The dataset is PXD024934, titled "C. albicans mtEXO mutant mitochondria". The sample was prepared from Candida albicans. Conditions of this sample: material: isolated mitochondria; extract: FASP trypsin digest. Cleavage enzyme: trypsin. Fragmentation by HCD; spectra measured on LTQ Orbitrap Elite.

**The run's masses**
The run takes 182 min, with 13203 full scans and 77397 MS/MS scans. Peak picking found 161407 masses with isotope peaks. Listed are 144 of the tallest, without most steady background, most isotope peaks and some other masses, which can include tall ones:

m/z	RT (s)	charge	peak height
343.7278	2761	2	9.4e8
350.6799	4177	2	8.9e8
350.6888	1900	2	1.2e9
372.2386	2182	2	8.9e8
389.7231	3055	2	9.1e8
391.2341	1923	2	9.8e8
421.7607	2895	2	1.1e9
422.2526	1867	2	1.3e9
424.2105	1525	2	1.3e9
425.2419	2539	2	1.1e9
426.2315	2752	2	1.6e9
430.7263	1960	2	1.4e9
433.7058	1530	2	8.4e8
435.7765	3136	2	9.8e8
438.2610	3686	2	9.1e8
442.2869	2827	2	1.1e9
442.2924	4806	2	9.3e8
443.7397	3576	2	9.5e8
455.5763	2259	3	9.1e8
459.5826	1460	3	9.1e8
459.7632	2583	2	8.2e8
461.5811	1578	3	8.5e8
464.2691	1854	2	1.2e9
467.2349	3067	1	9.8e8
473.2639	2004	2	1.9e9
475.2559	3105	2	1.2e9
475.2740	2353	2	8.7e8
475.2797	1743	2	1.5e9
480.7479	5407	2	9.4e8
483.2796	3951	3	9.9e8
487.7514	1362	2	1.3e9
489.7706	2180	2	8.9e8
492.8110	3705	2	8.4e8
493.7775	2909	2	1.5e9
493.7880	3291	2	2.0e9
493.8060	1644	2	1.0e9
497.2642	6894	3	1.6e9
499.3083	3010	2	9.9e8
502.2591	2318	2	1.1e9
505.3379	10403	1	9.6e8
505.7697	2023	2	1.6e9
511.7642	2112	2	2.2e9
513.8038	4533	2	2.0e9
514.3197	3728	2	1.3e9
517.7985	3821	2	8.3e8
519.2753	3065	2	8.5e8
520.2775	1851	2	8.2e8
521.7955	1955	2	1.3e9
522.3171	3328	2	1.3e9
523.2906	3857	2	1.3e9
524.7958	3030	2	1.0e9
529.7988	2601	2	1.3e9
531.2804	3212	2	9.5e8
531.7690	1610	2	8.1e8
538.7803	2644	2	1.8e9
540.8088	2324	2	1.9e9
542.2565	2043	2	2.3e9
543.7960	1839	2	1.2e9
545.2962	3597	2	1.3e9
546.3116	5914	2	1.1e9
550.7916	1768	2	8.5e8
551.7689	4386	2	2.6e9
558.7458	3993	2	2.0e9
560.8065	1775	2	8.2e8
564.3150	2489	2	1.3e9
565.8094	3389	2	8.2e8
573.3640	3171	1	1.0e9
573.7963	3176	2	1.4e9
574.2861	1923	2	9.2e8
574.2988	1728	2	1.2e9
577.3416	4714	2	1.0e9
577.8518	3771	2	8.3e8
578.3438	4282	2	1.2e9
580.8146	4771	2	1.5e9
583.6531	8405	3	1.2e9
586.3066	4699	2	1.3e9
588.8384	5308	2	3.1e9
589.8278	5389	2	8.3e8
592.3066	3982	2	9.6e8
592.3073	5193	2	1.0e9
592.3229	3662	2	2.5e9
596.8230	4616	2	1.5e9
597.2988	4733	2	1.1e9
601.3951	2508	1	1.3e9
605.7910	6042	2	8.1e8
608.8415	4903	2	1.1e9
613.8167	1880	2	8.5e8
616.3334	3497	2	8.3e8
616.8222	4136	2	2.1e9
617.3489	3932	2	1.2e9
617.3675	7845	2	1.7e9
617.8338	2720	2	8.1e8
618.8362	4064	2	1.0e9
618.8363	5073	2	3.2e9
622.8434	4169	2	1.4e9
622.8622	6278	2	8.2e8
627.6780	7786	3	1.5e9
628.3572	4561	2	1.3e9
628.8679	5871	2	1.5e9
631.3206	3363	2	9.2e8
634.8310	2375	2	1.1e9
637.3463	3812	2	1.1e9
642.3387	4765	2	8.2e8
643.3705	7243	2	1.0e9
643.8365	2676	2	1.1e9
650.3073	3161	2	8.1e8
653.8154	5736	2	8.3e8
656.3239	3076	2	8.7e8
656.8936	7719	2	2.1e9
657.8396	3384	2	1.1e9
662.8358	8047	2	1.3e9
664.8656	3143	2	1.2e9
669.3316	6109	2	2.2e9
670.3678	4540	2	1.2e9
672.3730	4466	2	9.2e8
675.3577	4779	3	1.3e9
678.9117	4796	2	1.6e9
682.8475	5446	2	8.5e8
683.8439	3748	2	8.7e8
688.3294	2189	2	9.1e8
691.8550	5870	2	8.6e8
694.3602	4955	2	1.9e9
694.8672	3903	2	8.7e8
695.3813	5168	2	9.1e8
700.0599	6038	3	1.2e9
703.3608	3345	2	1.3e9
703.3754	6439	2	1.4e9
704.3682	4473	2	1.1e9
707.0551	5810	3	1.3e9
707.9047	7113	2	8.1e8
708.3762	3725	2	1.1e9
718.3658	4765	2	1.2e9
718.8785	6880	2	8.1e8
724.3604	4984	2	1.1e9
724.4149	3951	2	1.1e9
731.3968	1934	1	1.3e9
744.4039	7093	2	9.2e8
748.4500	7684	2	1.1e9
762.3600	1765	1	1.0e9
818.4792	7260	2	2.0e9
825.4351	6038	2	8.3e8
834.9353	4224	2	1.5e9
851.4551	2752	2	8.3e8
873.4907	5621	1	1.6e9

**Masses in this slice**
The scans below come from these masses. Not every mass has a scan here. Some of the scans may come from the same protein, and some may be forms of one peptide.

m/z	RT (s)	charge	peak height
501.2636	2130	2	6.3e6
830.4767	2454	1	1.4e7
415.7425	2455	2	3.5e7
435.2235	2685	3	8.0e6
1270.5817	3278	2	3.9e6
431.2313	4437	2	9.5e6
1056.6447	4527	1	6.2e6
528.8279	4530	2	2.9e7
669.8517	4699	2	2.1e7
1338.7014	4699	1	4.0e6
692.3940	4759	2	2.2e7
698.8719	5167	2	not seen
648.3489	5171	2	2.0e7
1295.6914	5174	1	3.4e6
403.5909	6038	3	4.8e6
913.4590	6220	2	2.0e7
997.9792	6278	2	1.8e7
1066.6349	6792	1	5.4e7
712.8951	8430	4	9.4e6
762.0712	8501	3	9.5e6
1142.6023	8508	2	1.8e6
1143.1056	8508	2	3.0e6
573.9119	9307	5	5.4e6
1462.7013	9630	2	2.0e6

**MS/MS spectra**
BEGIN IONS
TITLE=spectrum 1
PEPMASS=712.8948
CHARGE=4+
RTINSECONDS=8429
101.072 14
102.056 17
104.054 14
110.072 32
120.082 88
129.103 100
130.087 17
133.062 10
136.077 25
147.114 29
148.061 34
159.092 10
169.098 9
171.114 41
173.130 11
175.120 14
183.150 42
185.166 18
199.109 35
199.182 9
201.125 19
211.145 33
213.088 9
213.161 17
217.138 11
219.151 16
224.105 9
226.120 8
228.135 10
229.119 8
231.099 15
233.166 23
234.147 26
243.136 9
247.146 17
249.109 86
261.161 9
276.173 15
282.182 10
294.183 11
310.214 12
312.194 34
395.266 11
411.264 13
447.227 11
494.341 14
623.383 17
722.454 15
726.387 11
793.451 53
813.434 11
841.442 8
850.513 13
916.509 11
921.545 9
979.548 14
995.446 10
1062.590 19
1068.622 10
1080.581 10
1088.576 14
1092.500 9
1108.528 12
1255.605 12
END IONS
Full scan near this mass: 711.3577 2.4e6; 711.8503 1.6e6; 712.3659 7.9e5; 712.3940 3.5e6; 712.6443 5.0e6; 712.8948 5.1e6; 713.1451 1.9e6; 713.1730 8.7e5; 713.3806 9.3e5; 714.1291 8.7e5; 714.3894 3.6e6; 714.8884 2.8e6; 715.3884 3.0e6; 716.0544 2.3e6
Peptide candidates:
1. TPIVFIGTGEHVGDLEIFKPTTFISK isolated at M+2 | probable, 90%
Source protein: Signal recognition particle subunit SRP54 (SRP54, O42816)
Marked peaks:
mz,ion
129.103,y1-H2O+
120.082,F immonium
793.451,y7+
171.114,a2+
199.109,b2+
312.194,b3+
110.072,H immonium
147.114,y1+
234.147,y2+
130.087,y1-NH3+
102.056,E immonium
1088.576,y20++
411.264,b4+
310.214,PIV internal
294.183,b3-H2O+
447.227,PTTF internal
916.509,y16++
1068.622,y9+
921.545,y8+

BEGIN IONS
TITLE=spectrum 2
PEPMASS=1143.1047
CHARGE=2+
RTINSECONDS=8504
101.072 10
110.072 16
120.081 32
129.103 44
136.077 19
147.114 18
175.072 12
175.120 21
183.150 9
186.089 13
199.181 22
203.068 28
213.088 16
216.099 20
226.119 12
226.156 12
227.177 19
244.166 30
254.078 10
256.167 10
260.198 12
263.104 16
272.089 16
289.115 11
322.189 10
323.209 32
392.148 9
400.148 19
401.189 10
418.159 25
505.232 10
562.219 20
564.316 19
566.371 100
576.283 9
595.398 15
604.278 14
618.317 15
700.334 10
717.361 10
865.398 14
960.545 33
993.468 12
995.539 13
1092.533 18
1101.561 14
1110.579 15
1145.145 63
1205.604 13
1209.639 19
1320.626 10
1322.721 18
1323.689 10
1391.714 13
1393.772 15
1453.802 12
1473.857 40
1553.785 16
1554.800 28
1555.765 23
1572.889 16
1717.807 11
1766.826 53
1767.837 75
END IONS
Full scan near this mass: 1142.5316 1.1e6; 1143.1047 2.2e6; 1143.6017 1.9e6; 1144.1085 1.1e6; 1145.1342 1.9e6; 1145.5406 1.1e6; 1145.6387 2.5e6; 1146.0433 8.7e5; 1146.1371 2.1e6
Peptide candidates:
1. IIFDELC[+57.0215]ALVDSNVEPPKPK isolated at M+1 | secure, 99%
Source protein: Signal recognition particle subunit SRP54 (SRP54, O42816)
Marked peaks:
mz,ion
566.371,y5+
129.103,y1-H2O+
120.081,F immonium
323.209,PPK internal
244.166,y2+
1554.800,y14+ iso1
199.181,a2+
227.177,b2+
1209.639,y11+
147.114,y1+
1322.721,y12+
1553.785,y14+
618.317,b5+
1110.579,y10+
1393.772,y13+
995.539,y9+
226.156,y2-H2O+
505.232,IFDE internal
392.148,FDE internal

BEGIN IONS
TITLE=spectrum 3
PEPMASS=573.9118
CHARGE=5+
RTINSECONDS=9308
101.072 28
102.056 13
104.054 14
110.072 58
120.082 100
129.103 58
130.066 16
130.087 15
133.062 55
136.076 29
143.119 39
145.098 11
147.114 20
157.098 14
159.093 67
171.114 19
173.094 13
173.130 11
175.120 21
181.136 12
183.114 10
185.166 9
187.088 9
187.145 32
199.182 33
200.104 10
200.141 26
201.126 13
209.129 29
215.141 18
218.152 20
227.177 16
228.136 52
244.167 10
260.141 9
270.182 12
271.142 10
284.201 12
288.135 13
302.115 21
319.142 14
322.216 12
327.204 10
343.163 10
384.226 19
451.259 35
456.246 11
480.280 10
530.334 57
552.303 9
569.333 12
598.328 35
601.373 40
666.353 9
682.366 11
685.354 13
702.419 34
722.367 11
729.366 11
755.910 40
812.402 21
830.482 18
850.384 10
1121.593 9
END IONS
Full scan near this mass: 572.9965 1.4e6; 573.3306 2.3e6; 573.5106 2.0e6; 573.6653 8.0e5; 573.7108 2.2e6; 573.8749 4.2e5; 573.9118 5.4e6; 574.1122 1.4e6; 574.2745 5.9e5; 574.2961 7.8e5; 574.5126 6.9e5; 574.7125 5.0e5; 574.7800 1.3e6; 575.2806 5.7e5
Peptide candidates:
1. LLGIGDIQGLIEHVQSLNLHQDEGHK isolated at M+2 | probable, 85%
Source protein: Signal recognition particle subunit SRP54 (SRP54, O42816)
Marked peaks:
mz,ion
129.103,y1-H2O+
110.072,H immonium
199.182,a2+
101.072,Q immonium
812.402,y14-H2O++
147.114,y1+
227.177,b2+
130.087,y1-NH3+
685.354,y18+++
102.056,E immonium
569.333,b6+
284.201,b3+
850.384,y7+
666.353,y17+++

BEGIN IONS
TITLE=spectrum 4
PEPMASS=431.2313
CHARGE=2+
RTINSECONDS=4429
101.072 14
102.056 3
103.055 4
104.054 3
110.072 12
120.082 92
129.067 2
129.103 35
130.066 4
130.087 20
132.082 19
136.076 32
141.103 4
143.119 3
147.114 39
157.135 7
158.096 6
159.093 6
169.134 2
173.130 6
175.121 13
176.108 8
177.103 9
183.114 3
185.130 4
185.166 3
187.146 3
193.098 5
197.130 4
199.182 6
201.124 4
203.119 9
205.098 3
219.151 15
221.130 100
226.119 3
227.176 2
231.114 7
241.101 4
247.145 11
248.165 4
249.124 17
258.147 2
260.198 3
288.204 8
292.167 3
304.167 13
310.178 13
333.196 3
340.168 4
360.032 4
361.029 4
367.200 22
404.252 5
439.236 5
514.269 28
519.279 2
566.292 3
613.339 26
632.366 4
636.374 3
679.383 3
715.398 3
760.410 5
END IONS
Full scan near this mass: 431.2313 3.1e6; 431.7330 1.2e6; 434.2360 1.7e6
Peptide candidates:
1. TFVFGYK | secure, 99%
Source protein: Mitochondrial thiamine pyrophosphate carrier 1 (CAALFM_C400820WA, Q59SL4)
Marked peaks:
mz,ion
221.130,a2+
120.082,F immonium
147.114,y1+
129.103,y1-H2O+
136.076,Y immonium
514.269,y4+
613.339,y5+
367.200,y3+
130.087,y1-NH3+
249.124,b2+
219.151,FV-CO internal
310.178,y2+
304.167,VFG internal
247.145,FV internal
177.103,FG-CO internal
231.114,b2-H2O+
760.410,y6+
205.098,FG internal
292.167,y2-H2O+

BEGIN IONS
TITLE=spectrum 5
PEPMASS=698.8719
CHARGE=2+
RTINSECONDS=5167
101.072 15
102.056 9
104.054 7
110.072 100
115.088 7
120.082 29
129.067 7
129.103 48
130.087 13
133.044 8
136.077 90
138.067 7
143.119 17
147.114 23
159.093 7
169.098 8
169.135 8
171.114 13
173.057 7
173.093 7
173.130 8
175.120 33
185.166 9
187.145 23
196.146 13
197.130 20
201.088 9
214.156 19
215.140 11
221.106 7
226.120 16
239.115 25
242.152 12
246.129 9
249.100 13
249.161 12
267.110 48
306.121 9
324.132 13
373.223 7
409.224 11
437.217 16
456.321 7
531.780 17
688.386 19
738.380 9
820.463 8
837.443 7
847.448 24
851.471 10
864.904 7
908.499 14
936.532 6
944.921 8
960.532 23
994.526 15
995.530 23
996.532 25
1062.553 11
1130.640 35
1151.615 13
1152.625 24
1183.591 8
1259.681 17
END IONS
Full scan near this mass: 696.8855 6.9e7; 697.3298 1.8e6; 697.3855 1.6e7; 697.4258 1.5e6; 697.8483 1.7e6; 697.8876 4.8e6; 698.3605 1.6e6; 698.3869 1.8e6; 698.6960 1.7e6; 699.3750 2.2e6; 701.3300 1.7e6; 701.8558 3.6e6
Peptide candidates:
1. HEGILGAFSGVGPR | probable, 90%
Source protein: Mitochondrial thiamine pyrophosphate carrier 1 (CAALFM_C400820WA, Q59SL4)
Marked peaks:
mz,ion
110.072,H immonium
267.110,b2+
1130.640,y12+
175.120,y1+
120.082,F immonium
239.115,a2+
847.448,y9+
960.532,y10+
1259.681,y13+
437.217,b4+
324.132,b3+
249.100,b2-H2O+
242.152,LGA internal
409.224,a4+
102.056,E immonium
306.121,b3-H2O+

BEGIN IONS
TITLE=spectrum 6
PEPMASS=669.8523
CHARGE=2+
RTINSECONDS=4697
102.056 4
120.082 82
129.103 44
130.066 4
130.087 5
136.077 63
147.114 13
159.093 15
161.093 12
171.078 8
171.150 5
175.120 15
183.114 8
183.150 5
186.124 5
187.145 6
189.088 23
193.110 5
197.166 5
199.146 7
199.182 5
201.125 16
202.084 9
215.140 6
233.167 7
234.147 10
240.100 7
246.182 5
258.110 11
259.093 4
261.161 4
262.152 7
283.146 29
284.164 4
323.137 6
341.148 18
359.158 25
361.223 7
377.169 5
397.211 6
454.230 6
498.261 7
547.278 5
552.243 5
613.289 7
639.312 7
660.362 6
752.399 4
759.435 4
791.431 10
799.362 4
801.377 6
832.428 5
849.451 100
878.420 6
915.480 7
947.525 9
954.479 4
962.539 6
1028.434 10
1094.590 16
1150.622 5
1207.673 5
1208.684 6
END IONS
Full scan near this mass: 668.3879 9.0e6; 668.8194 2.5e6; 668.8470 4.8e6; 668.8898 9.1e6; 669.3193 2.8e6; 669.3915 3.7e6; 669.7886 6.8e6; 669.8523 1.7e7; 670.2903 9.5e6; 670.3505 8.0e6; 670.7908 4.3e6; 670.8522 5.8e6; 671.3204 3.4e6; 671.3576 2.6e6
Peptide candidates:
1. TSSTIPLTFESR | secure, 99%
Source protein: Mitochondrial thiamine pyrophosphate carrier 1 (CAALFM_C400820WA, Q59SL4)
Marked peaks:
mz,ion
849.451,y7+
120.082,F immonium
359.158,b4-H2O+
189.088,b2+
175.120,y1+
161.093,a2+
258.110,b3-H2O+
171.078,b2-H2O+
262.152,y2+
639.312,y5+
962.539,y8+
215.140,TI internal
187.145,TI-CO internal
1150.622,y10+
832.428,y7-NH3+
377.169,b4+
752.399,y6+
102.056,E immonium

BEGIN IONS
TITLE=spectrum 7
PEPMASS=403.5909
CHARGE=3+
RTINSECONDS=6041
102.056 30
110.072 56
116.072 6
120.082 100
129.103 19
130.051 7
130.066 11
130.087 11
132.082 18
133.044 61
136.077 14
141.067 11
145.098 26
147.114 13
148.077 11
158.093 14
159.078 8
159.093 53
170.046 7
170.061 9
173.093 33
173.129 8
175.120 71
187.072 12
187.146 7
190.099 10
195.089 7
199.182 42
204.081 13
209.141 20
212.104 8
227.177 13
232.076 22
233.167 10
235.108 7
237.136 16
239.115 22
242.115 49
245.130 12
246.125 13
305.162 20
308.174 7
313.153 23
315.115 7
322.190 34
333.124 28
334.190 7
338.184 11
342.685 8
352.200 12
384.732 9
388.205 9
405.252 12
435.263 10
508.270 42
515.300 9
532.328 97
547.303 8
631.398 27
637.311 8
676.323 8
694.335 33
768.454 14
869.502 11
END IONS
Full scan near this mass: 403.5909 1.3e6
Peptide candidates:
1. ILLTHVPLFR | secure, 99%
Source protein: Lipid phosphatase (CAALFM_C407200CA, A0A1D8PMT0)
Marked peaks:
mz,ion
120.082,F immonium
532.328,y4+
175.120,y1+
110.072,H immonium
199.182,a2+
322.190,y2+
631.398,y5+
305.162,y2-NH3+
158.093,y1-NH3+
768.454,y6+
227.177,b2+
352.200,LTH internal
869.502,y7+
338.184,THV internal
384.732,y6++
515.300,y4-NH3+
334.190,HVP internal

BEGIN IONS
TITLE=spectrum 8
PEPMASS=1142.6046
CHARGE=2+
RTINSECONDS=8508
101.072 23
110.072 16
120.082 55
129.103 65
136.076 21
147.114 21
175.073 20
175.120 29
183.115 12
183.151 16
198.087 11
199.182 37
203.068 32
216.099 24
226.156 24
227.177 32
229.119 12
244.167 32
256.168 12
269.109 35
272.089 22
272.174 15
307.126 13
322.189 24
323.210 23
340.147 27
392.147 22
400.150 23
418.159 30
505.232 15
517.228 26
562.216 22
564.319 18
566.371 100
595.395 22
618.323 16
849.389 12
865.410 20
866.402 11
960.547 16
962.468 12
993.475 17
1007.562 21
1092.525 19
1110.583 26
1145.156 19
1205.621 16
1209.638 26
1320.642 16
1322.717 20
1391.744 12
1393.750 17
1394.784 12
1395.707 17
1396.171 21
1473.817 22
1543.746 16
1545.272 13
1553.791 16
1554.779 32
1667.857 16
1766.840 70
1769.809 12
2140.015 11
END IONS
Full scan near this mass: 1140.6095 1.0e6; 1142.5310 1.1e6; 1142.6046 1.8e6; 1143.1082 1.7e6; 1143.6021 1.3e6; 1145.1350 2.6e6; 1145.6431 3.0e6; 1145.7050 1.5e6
Peptide candidates:
1. IIFDELC[+57.0215]ALVDSNVEPPKPK | secure, 99%
Source protein: Signal recognition particle subunit SRP54 (SRP54, O42816)
Marked peaks:
mz,ion
566.371,y5+
129.103,y1-H2O+
120.082,F immonium
199.182,a2+
227.177,b2+
244.167,y2+
1209.638,y11+
1110.583,y10+
226.156,y2-H2O+
323.210,PPK internal
392.147,FDE internal
147.114,y1+
1322.717,y12+
1393.750,y13+
1553.791,y14+
618.323,b5+
505.232,IFDE internal
962.468,b8+
Looks chimeric with: DSSQVPDFSDIVQGEDLEFR (2+), giving y1+ 175.120, b2+ 203.068, y2+ 322.189, b4+ 418.159, b5+ 517.228, y4+ 564.319, y7+ 865.410, y10+ 1205.621, y11+ 1320.642, y15+ 1766.840

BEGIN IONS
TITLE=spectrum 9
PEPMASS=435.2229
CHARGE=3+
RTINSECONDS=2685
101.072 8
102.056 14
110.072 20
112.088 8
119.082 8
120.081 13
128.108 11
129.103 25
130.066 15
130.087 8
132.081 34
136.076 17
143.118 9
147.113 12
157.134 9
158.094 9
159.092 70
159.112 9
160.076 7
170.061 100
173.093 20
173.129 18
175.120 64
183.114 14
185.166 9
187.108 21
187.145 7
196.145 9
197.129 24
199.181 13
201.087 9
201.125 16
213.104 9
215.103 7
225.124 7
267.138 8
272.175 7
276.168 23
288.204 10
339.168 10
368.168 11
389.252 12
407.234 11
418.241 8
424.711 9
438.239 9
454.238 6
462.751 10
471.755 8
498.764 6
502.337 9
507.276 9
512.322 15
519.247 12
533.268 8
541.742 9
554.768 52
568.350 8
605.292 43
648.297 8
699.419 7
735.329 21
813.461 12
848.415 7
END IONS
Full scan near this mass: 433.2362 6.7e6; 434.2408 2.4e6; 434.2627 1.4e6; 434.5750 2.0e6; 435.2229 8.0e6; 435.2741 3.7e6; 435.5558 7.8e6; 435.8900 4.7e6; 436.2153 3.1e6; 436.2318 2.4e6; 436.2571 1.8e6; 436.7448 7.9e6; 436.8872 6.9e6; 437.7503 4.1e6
Peptide candidates:
1. QLDVLSDDKDR | secure, 99%
Source protein: Mitochondrial thiamine pyrophosphate carrier 1 (CAALFM_C400820WA, Q59SL4)
Marked peaks:
mz,ion
175.120,y1+
735.329,y6+
368.168,y6++
339.168,b3-H2O+
424.711,y7++
158.094,y1-NH3+
438.239,b4-H2O+
418.241,y3+
533.268,y4+
101.072,a1+
267.138,y4++
648.297,y5+
112.088,R-NH3 immonium
848.415,y7+
225.124,b2-NH3+

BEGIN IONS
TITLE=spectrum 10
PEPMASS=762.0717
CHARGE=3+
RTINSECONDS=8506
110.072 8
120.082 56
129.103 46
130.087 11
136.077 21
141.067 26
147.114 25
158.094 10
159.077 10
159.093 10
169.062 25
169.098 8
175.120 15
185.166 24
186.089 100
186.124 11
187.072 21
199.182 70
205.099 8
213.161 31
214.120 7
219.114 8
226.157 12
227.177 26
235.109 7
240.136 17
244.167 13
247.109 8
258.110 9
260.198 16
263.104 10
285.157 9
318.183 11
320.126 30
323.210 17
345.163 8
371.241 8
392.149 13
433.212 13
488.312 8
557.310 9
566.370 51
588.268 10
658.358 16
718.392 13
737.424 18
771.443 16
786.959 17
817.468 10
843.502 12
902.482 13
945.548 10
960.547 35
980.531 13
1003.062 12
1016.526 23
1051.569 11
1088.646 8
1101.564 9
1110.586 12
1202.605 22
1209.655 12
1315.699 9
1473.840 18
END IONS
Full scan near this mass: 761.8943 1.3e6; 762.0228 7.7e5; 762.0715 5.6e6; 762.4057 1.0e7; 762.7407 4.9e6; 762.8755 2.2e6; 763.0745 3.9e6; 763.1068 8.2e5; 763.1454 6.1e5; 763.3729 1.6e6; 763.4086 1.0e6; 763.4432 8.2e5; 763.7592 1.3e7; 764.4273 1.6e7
The same neutral mass as scan 8, at another charge and at about the same time. Shared peaks include scan 8's b2+, y1+, y2+, y5+, y10+ and y11+.
Peptide candidates:
1. IIFDELC[+57.0215]ALVDSNVEPPKPK | probable, 90%
Source protein: Signal recognition particle subunit SRP54 (SRP54, O42816)
Marked peaks:
mz,ion
199.182,a2+
120.082,F immonium
566.370,y5+
129.103,y1-H2O+
227.177,b2+
147.114,y1+
323.210,PPK internal
392.149,FDE internal
244.167,y2+
226.157,y2-H2O+
1209.655,y11+
1110.586,y10+
130.087,y1-NH3+
345.163,LC[+57.0215]A internal

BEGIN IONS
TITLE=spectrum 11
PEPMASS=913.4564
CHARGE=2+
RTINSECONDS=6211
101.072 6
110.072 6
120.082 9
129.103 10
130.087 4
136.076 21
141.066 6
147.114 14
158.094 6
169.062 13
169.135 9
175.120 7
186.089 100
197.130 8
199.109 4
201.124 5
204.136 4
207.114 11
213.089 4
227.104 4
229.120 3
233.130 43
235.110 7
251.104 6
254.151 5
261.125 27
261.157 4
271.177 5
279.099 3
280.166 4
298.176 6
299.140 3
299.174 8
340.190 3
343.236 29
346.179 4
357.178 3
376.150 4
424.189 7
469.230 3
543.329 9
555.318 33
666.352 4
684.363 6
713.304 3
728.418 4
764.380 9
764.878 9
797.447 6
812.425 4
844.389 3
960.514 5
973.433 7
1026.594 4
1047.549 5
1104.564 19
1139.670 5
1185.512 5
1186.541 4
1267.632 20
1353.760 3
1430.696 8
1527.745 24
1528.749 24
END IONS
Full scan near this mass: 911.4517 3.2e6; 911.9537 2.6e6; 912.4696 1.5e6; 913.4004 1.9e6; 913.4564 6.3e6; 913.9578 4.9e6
Peptide candidates:
1. ANIPYYGSYLEPDPVK | secure, 99%
Source protein: Signal recognition particle subunit SRP54 (SRP54, O42816)
Marked peaks:
mz,ion
186.089,b2+
233.130,PY-CO internal
555.318,y5+
343.236,y3+
261.125,PY internal
1528.749,y13+ iso1
1527.745,y13+
136.076,Y immonium
1267.632,y11+
1104.564,y10+
147.114,y1+
169.062,b2-NH3+
129.103,y1-H2O+
169.135,PV-CO internal
764.878,y13++ iso1
764.380,y13++
1430.696,y12+
299.174,b3+
197.130,PV internal
424.189,PYY internal
797.447,y7+
684.363,y6+
158.094,a2+
251.104,SY internal
960.514,y8+
1047.549,y9+
271.177,a3+
227.104,EP internal
130.087,y1-NH3+
666.352,y6-H2O+
213.089,PD internal
199.109,EP-CO internal
340.190,LEP internal

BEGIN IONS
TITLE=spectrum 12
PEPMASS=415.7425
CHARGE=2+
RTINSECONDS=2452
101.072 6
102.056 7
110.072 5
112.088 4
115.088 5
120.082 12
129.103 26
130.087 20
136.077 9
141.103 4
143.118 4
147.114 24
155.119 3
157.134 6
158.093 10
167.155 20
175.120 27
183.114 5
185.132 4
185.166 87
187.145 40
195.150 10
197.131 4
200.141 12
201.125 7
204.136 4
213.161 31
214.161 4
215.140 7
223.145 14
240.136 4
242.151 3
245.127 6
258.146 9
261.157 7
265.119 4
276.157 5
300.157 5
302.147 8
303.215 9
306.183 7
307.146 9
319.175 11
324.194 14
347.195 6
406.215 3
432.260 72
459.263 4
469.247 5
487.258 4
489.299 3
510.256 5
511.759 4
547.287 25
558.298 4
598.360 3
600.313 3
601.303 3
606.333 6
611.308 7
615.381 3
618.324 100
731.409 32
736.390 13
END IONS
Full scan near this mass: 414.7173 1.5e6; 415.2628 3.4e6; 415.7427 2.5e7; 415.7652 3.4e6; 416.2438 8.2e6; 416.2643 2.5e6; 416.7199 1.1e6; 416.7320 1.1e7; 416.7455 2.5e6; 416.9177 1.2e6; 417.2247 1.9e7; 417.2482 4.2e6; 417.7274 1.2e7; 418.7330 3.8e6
Peptide candidates:
1. VLADLGSR | secure, 99%
Source protein: Signal recognition particle subunit SRP54 (SRP54, O42816)
Marked peaks:
mz,ion
618.324,y6+
185.166,a2+
432.260,y4+
731.409,y7+
213.161,b2+
175.120,y1+
547.287,y5+
319.175,y3+
195.150,b2-H2O+
158.093,y1-NH3+
258.146,LGS internal
302.147,y3-NH3+
245.127,y2-NH3+
157.134,LA-CO internal
300.157,LAD internal
185.132,LA internal
240.136,LGS-H2O internal
112.088,R-NH3 immonium
600.313,y6-H2O+
601.303,y6-NH3+

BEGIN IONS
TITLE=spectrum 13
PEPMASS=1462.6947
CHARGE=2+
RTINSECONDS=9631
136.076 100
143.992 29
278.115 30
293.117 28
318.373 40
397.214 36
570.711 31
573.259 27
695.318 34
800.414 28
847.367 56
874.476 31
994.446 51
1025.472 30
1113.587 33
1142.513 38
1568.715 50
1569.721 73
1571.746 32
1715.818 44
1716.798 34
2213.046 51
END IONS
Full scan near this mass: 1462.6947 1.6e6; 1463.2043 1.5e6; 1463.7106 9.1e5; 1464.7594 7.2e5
Peptide candidates:
1. GLYGGYTPAALGSFPSTAAFFGTYEYSK isolated at M+1 | uncertain, 60%
Source protein: Mitochondrial thiamine pyrophosphate carrier 1 (CAALFM_C400820WA, Q59SL4), if the peptide is right
Marked peaks:
mz,ion
136.076,Y immonium
1569.721,y14+ iso1
847.367,y7+
994.446,y8+
1568.715,y14+
1715.818,y15+
397.214,y3+

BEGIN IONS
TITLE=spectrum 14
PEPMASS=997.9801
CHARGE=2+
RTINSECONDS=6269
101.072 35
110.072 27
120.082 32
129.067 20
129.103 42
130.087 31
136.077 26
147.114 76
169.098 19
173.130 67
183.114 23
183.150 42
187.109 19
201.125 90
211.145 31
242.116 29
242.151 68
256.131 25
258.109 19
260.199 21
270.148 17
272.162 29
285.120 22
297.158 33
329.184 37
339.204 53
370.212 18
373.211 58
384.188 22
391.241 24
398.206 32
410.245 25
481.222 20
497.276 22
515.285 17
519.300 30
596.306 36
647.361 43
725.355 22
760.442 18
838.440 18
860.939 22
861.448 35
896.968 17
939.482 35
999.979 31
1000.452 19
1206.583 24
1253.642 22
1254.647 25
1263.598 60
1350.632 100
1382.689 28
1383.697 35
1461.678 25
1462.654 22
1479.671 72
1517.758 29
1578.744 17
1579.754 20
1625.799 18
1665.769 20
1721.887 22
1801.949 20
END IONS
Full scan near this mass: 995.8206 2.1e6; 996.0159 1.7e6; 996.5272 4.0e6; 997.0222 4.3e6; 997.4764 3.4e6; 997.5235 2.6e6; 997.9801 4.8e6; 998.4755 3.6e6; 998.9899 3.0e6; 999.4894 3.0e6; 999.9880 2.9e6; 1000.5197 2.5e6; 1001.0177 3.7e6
Peptide candidates:
1. GALSSVESGSDDEIQQMIK isolated at M+1 | secure, 99%
Source protein: Signal recognition particle subunit SRP54 (SRP54, O42816)
Marked peaks:
mz,ion
1350.632,y12+
147.114,y1+
1479.671,y13+
242.151,b3+
1263.598,y11+
647.361,y5+
129.103,y1-H2O+
329.184,b4+
101.072,a2+
398.206,b5-H2O+
130.087,y1-NH3+
519.300,y4+
272.162,ALS internal
1206.583,y10+
391.241,y3+
497.276,b6-H2O+
1462.654,y13-NH3+
260.199,y2+
1665.769,y15+
1579.754,y14+ iso1
129.067,b2+
760.442,y6+
370.212,IQQ internal
1578.744,y14+
515.285,b6+

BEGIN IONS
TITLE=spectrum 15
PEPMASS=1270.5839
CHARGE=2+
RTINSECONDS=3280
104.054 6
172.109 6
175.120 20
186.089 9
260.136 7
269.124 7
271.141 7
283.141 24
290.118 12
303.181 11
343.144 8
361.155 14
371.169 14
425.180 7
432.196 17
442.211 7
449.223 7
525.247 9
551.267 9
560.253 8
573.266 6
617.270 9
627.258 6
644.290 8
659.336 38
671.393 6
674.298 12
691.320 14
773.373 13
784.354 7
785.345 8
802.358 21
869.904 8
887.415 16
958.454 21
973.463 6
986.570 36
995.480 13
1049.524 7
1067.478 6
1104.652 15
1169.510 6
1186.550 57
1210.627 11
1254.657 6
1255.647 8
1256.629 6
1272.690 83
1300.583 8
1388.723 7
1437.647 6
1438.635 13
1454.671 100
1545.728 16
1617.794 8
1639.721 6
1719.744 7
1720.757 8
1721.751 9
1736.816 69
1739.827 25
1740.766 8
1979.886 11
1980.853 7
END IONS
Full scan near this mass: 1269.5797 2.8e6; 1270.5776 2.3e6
Peptide candidates:
1. SAMAAQGGQPGQPGNPMANNPQMQR isolated at M+2 | secure, 99%
Source protein: Signal recognition particle subunit SRP54 (SRP54, O42816)
Marked peaks:
mz,ion
1454.671,y13+
1736.816,y16+
1186.550,y10+
659.336,y5+
283.141,GQP internal
802.358,b9+
958.454,y8+
175.120,y1+
432.196,b5+
887.415,y7+
371.169,QGGQ internal
361.155,b4+
773.373,y6+
290.118,b3+
674.298,b8+
303.181,y2+
1721.751,y16-NH3+ iso2
617.270,b7+
186.089,QG internal
343.144,b4-H2O+
1720.757,y16-NH3+ iso1
1300.583,y11+
560.253,b6+
784.354,b9-H2O+
271.141,AAQ internal
1719.744,y16-NH3+
269.124,PGN internal
1169.510,y10-NH3+
1437.647,y13-NH3+
104.054,M immonium
1639.721,y15+
1067.478,b12-NH3+

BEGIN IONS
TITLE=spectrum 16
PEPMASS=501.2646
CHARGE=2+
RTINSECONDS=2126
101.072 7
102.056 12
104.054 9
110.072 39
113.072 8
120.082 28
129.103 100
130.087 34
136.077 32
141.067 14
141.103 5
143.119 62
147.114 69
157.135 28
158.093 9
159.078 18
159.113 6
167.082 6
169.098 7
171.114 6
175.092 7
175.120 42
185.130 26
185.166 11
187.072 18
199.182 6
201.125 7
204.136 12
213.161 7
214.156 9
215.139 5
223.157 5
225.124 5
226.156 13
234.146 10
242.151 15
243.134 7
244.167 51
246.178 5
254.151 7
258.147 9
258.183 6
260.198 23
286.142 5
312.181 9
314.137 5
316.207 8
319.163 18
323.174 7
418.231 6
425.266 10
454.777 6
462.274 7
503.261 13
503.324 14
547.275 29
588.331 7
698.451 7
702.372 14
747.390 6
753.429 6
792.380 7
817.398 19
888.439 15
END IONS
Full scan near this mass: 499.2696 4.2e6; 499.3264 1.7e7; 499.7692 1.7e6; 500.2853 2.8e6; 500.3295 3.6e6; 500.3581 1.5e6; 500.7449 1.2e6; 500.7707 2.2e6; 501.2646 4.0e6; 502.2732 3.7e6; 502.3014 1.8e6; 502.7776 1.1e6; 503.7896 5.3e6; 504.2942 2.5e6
Peptide candidates:
1. LADNYLHR | secure, 99%
Source protein: Lipid phosphatase (CAALFM_C407200CA, A0A1D8PMT0)
Marked peaks:
mz,ion
175.120,y1+
110.072,H immonium
136.077,Y immonium
157.135,a2+
185.130,b2+
817.398,y6+
888.439,y7+
702.372,y5+
425.266,y3+
312.181,y2+
158.093,y1-NH3+
588.331,y4+

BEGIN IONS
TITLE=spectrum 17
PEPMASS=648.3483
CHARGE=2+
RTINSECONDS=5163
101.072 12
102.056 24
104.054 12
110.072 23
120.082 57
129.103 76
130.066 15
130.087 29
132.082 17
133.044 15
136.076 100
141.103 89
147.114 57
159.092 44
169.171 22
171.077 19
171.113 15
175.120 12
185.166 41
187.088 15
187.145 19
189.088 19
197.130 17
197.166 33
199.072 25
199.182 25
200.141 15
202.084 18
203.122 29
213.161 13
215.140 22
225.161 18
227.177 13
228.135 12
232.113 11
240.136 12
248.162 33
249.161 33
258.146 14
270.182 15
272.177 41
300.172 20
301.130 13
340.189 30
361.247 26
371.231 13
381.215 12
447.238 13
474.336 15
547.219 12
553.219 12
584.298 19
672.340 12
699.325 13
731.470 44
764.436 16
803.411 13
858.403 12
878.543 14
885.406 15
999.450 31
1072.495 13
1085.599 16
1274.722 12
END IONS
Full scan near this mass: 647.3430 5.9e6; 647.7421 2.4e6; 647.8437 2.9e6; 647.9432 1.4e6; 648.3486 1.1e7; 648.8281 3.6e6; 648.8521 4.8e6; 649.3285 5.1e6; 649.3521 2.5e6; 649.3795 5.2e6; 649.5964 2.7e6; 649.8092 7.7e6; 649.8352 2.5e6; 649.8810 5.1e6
Peptide candidates:
1. ESSNFGSIILTK | secure, 99%
Source protein: Signal recognition particle subunit SRP54 (SRP54, O42816)
Marked peaks:
mz,ion
129.103,y1-H2O+
120.082,F immonium
147.114,y1+
731.470,y7+
248.162,y2+
130.087,y1-NH3+
361.247,y3+
199.072,b2-H2O+
102.056,a1+
189.088,a2+
474.336,y4+
878.543,y8+
258.146,GSI internal
371.231,GSII internal
240.136,GSI-H2O internal
547.219,b5-H2O+

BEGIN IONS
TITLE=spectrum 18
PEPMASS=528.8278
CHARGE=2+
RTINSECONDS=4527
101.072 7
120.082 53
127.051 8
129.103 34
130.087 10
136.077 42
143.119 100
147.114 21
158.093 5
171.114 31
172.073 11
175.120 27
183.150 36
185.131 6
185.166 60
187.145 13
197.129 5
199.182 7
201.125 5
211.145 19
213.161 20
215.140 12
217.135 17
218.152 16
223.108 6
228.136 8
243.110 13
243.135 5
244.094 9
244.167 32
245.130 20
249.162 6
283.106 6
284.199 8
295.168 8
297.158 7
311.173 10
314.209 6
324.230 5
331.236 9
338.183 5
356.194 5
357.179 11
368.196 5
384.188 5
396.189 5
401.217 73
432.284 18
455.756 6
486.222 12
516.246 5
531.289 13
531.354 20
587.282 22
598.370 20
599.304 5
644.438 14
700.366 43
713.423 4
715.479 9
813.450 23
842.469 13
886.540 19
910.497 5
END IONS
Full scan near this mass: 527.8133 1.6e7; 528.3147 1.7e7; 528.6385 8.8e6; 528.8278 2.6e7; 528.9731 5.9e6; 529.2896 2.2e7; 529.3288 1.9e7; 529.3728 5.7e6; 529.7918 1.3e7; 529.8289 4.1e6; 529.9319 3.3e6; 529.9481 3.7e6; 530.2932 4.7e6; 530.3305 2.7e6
Peptide candidates:
1. GLGNAIVTIAK | secure, 99%
Source protein: Mitochondrial thiamine pyrophosphate carrier 1 (CAALFM_C400820WA, Q59SL4)
Marked peaks:
mz,ion
143.119,a2+
129.103,y1-H2O+
171.114,b2+
147.114,y1+
531.354,y5+
886.540,y9+
432.284,y4+
218.152,y2+
644.438,y6+
243.110,GNA internal
130.087,y1-NH3+
715.479,y7+
331.236,y3+
284.199,AIV internal
228.136,b3+
314.209,y3-NH3+
396.189,b5-NH3+
201.125,y2-NH3+
356.194,LGNA internal

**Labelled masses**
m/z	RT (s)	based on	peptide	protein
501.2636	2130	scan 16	LADNYLHR	Lipid phosphatase (A0A1D8PMT0)
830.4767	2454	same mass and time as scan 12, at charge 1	VLADLGSR	SRP54
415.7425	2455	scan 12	VLADLGSR	SRP54
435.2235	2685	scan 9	QLDVLSDDKDR	Mitochondrial thiamine pyrophosphate carrier 1 (Q59SL4)
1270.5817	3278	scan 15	SAMAAQGGQPGQPGNPMANNPQMQR isolated at M+2	SRP54
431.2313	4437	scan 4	TFVFGYK	Mitochondrial thiamine pyrophosphate carrier 1 (Q59SL4)
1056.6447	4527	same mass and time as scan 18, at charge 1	GLGNAIVTIAK	Mitochondrial thiamine pyrophosphate carrier 1 (Q59SL4)
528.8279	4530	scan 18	GLGNAIVTIAK	Mitochondrial thiamine pyrophosphate carrier 1 (Q59SL4)
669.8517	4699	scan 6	TSSTIPLTFESR	Mitochondrial thiamine pyrophosphate carrier 1 (Q59SL4)
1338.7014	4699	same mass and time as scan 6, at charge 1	TSSTIPLTFESR	Mitochondrial thiamine pyrophosphate carrier 1 (Q59SL4)
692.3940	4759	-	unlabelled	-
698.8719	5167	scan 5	HEGILGAFSGVGPR	Mitochondrial thiamine pyrophosphate carrier 1 (Q59SL4)
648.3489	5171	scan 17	ESSNFGSIILTK	SRP54
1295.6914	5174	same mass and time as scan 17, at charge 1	ESSNFGSIILTK	SRP54
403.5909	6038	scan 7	ILLTHVPLFR	Lipid phosphatase (A0A1D8PMT0)
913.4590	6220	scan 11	ANIPYYGSYLEPDPVK	SRP54
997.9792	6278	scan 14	GALSSVESGSDDEIQQMIK isolated at M+1	SRP54
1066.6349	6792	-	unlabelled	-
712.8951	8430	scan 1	TPIVFIGTGEHVGDLEIFKPTTFISK isolated at M+2	SRP54
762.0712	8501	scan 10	IIFDELC[+57.0215]ALVDSNVEPPKPK	SRP54
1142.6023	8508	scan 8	IIFDELC[+57.0215]ALVDSNVEPPKPK	SRP54
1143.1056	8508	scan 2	IIFDELC[+57.0215]ALVDSNVEPPKPK isolated at M+1	SRP54
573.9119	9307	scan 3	LLGIGDIQGLIEHVQSLNLHQDEGHK isolated at M+2	SRP54
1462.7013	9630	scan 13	GLYGGYTPAALGSFPSTAAFFGTYEYSK isolated at M+1 (uncertain)	Mitochondrial thiamine pyrophosphate carrier 1 (Q59SL4), if the peptide is right

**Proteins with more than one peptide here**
- Scans 1, 2, 3, 8, 10, 11, 12, 14, 15 and 17: 8 peptides of Signal recognition particle subunit SRP54 (SRP54, O42816). These scans cover residues 2-9, 12-30, 78-97, 172-187, 255-266, 285-336 and 450-474 of its 556 residues.
- Scans 4, 5, 6, 9 and 18: 5 peptides of Mitochondrial thiamine pyrophosphate carrier 1 (CAALFM_C400820WA, Q59SL4). These scans cover residues 6-17, 189-199, 205-211, 317-330 and 351-361 of its 366 residues. Scan 13 may belong here too.
- Scans 7 and 16: 2 peptides of Lipid phosphatase (CAALFM_C407200CA, A0A1D8PMT0). These scans cover residues 105-112 and 241-250 of its 400 residues.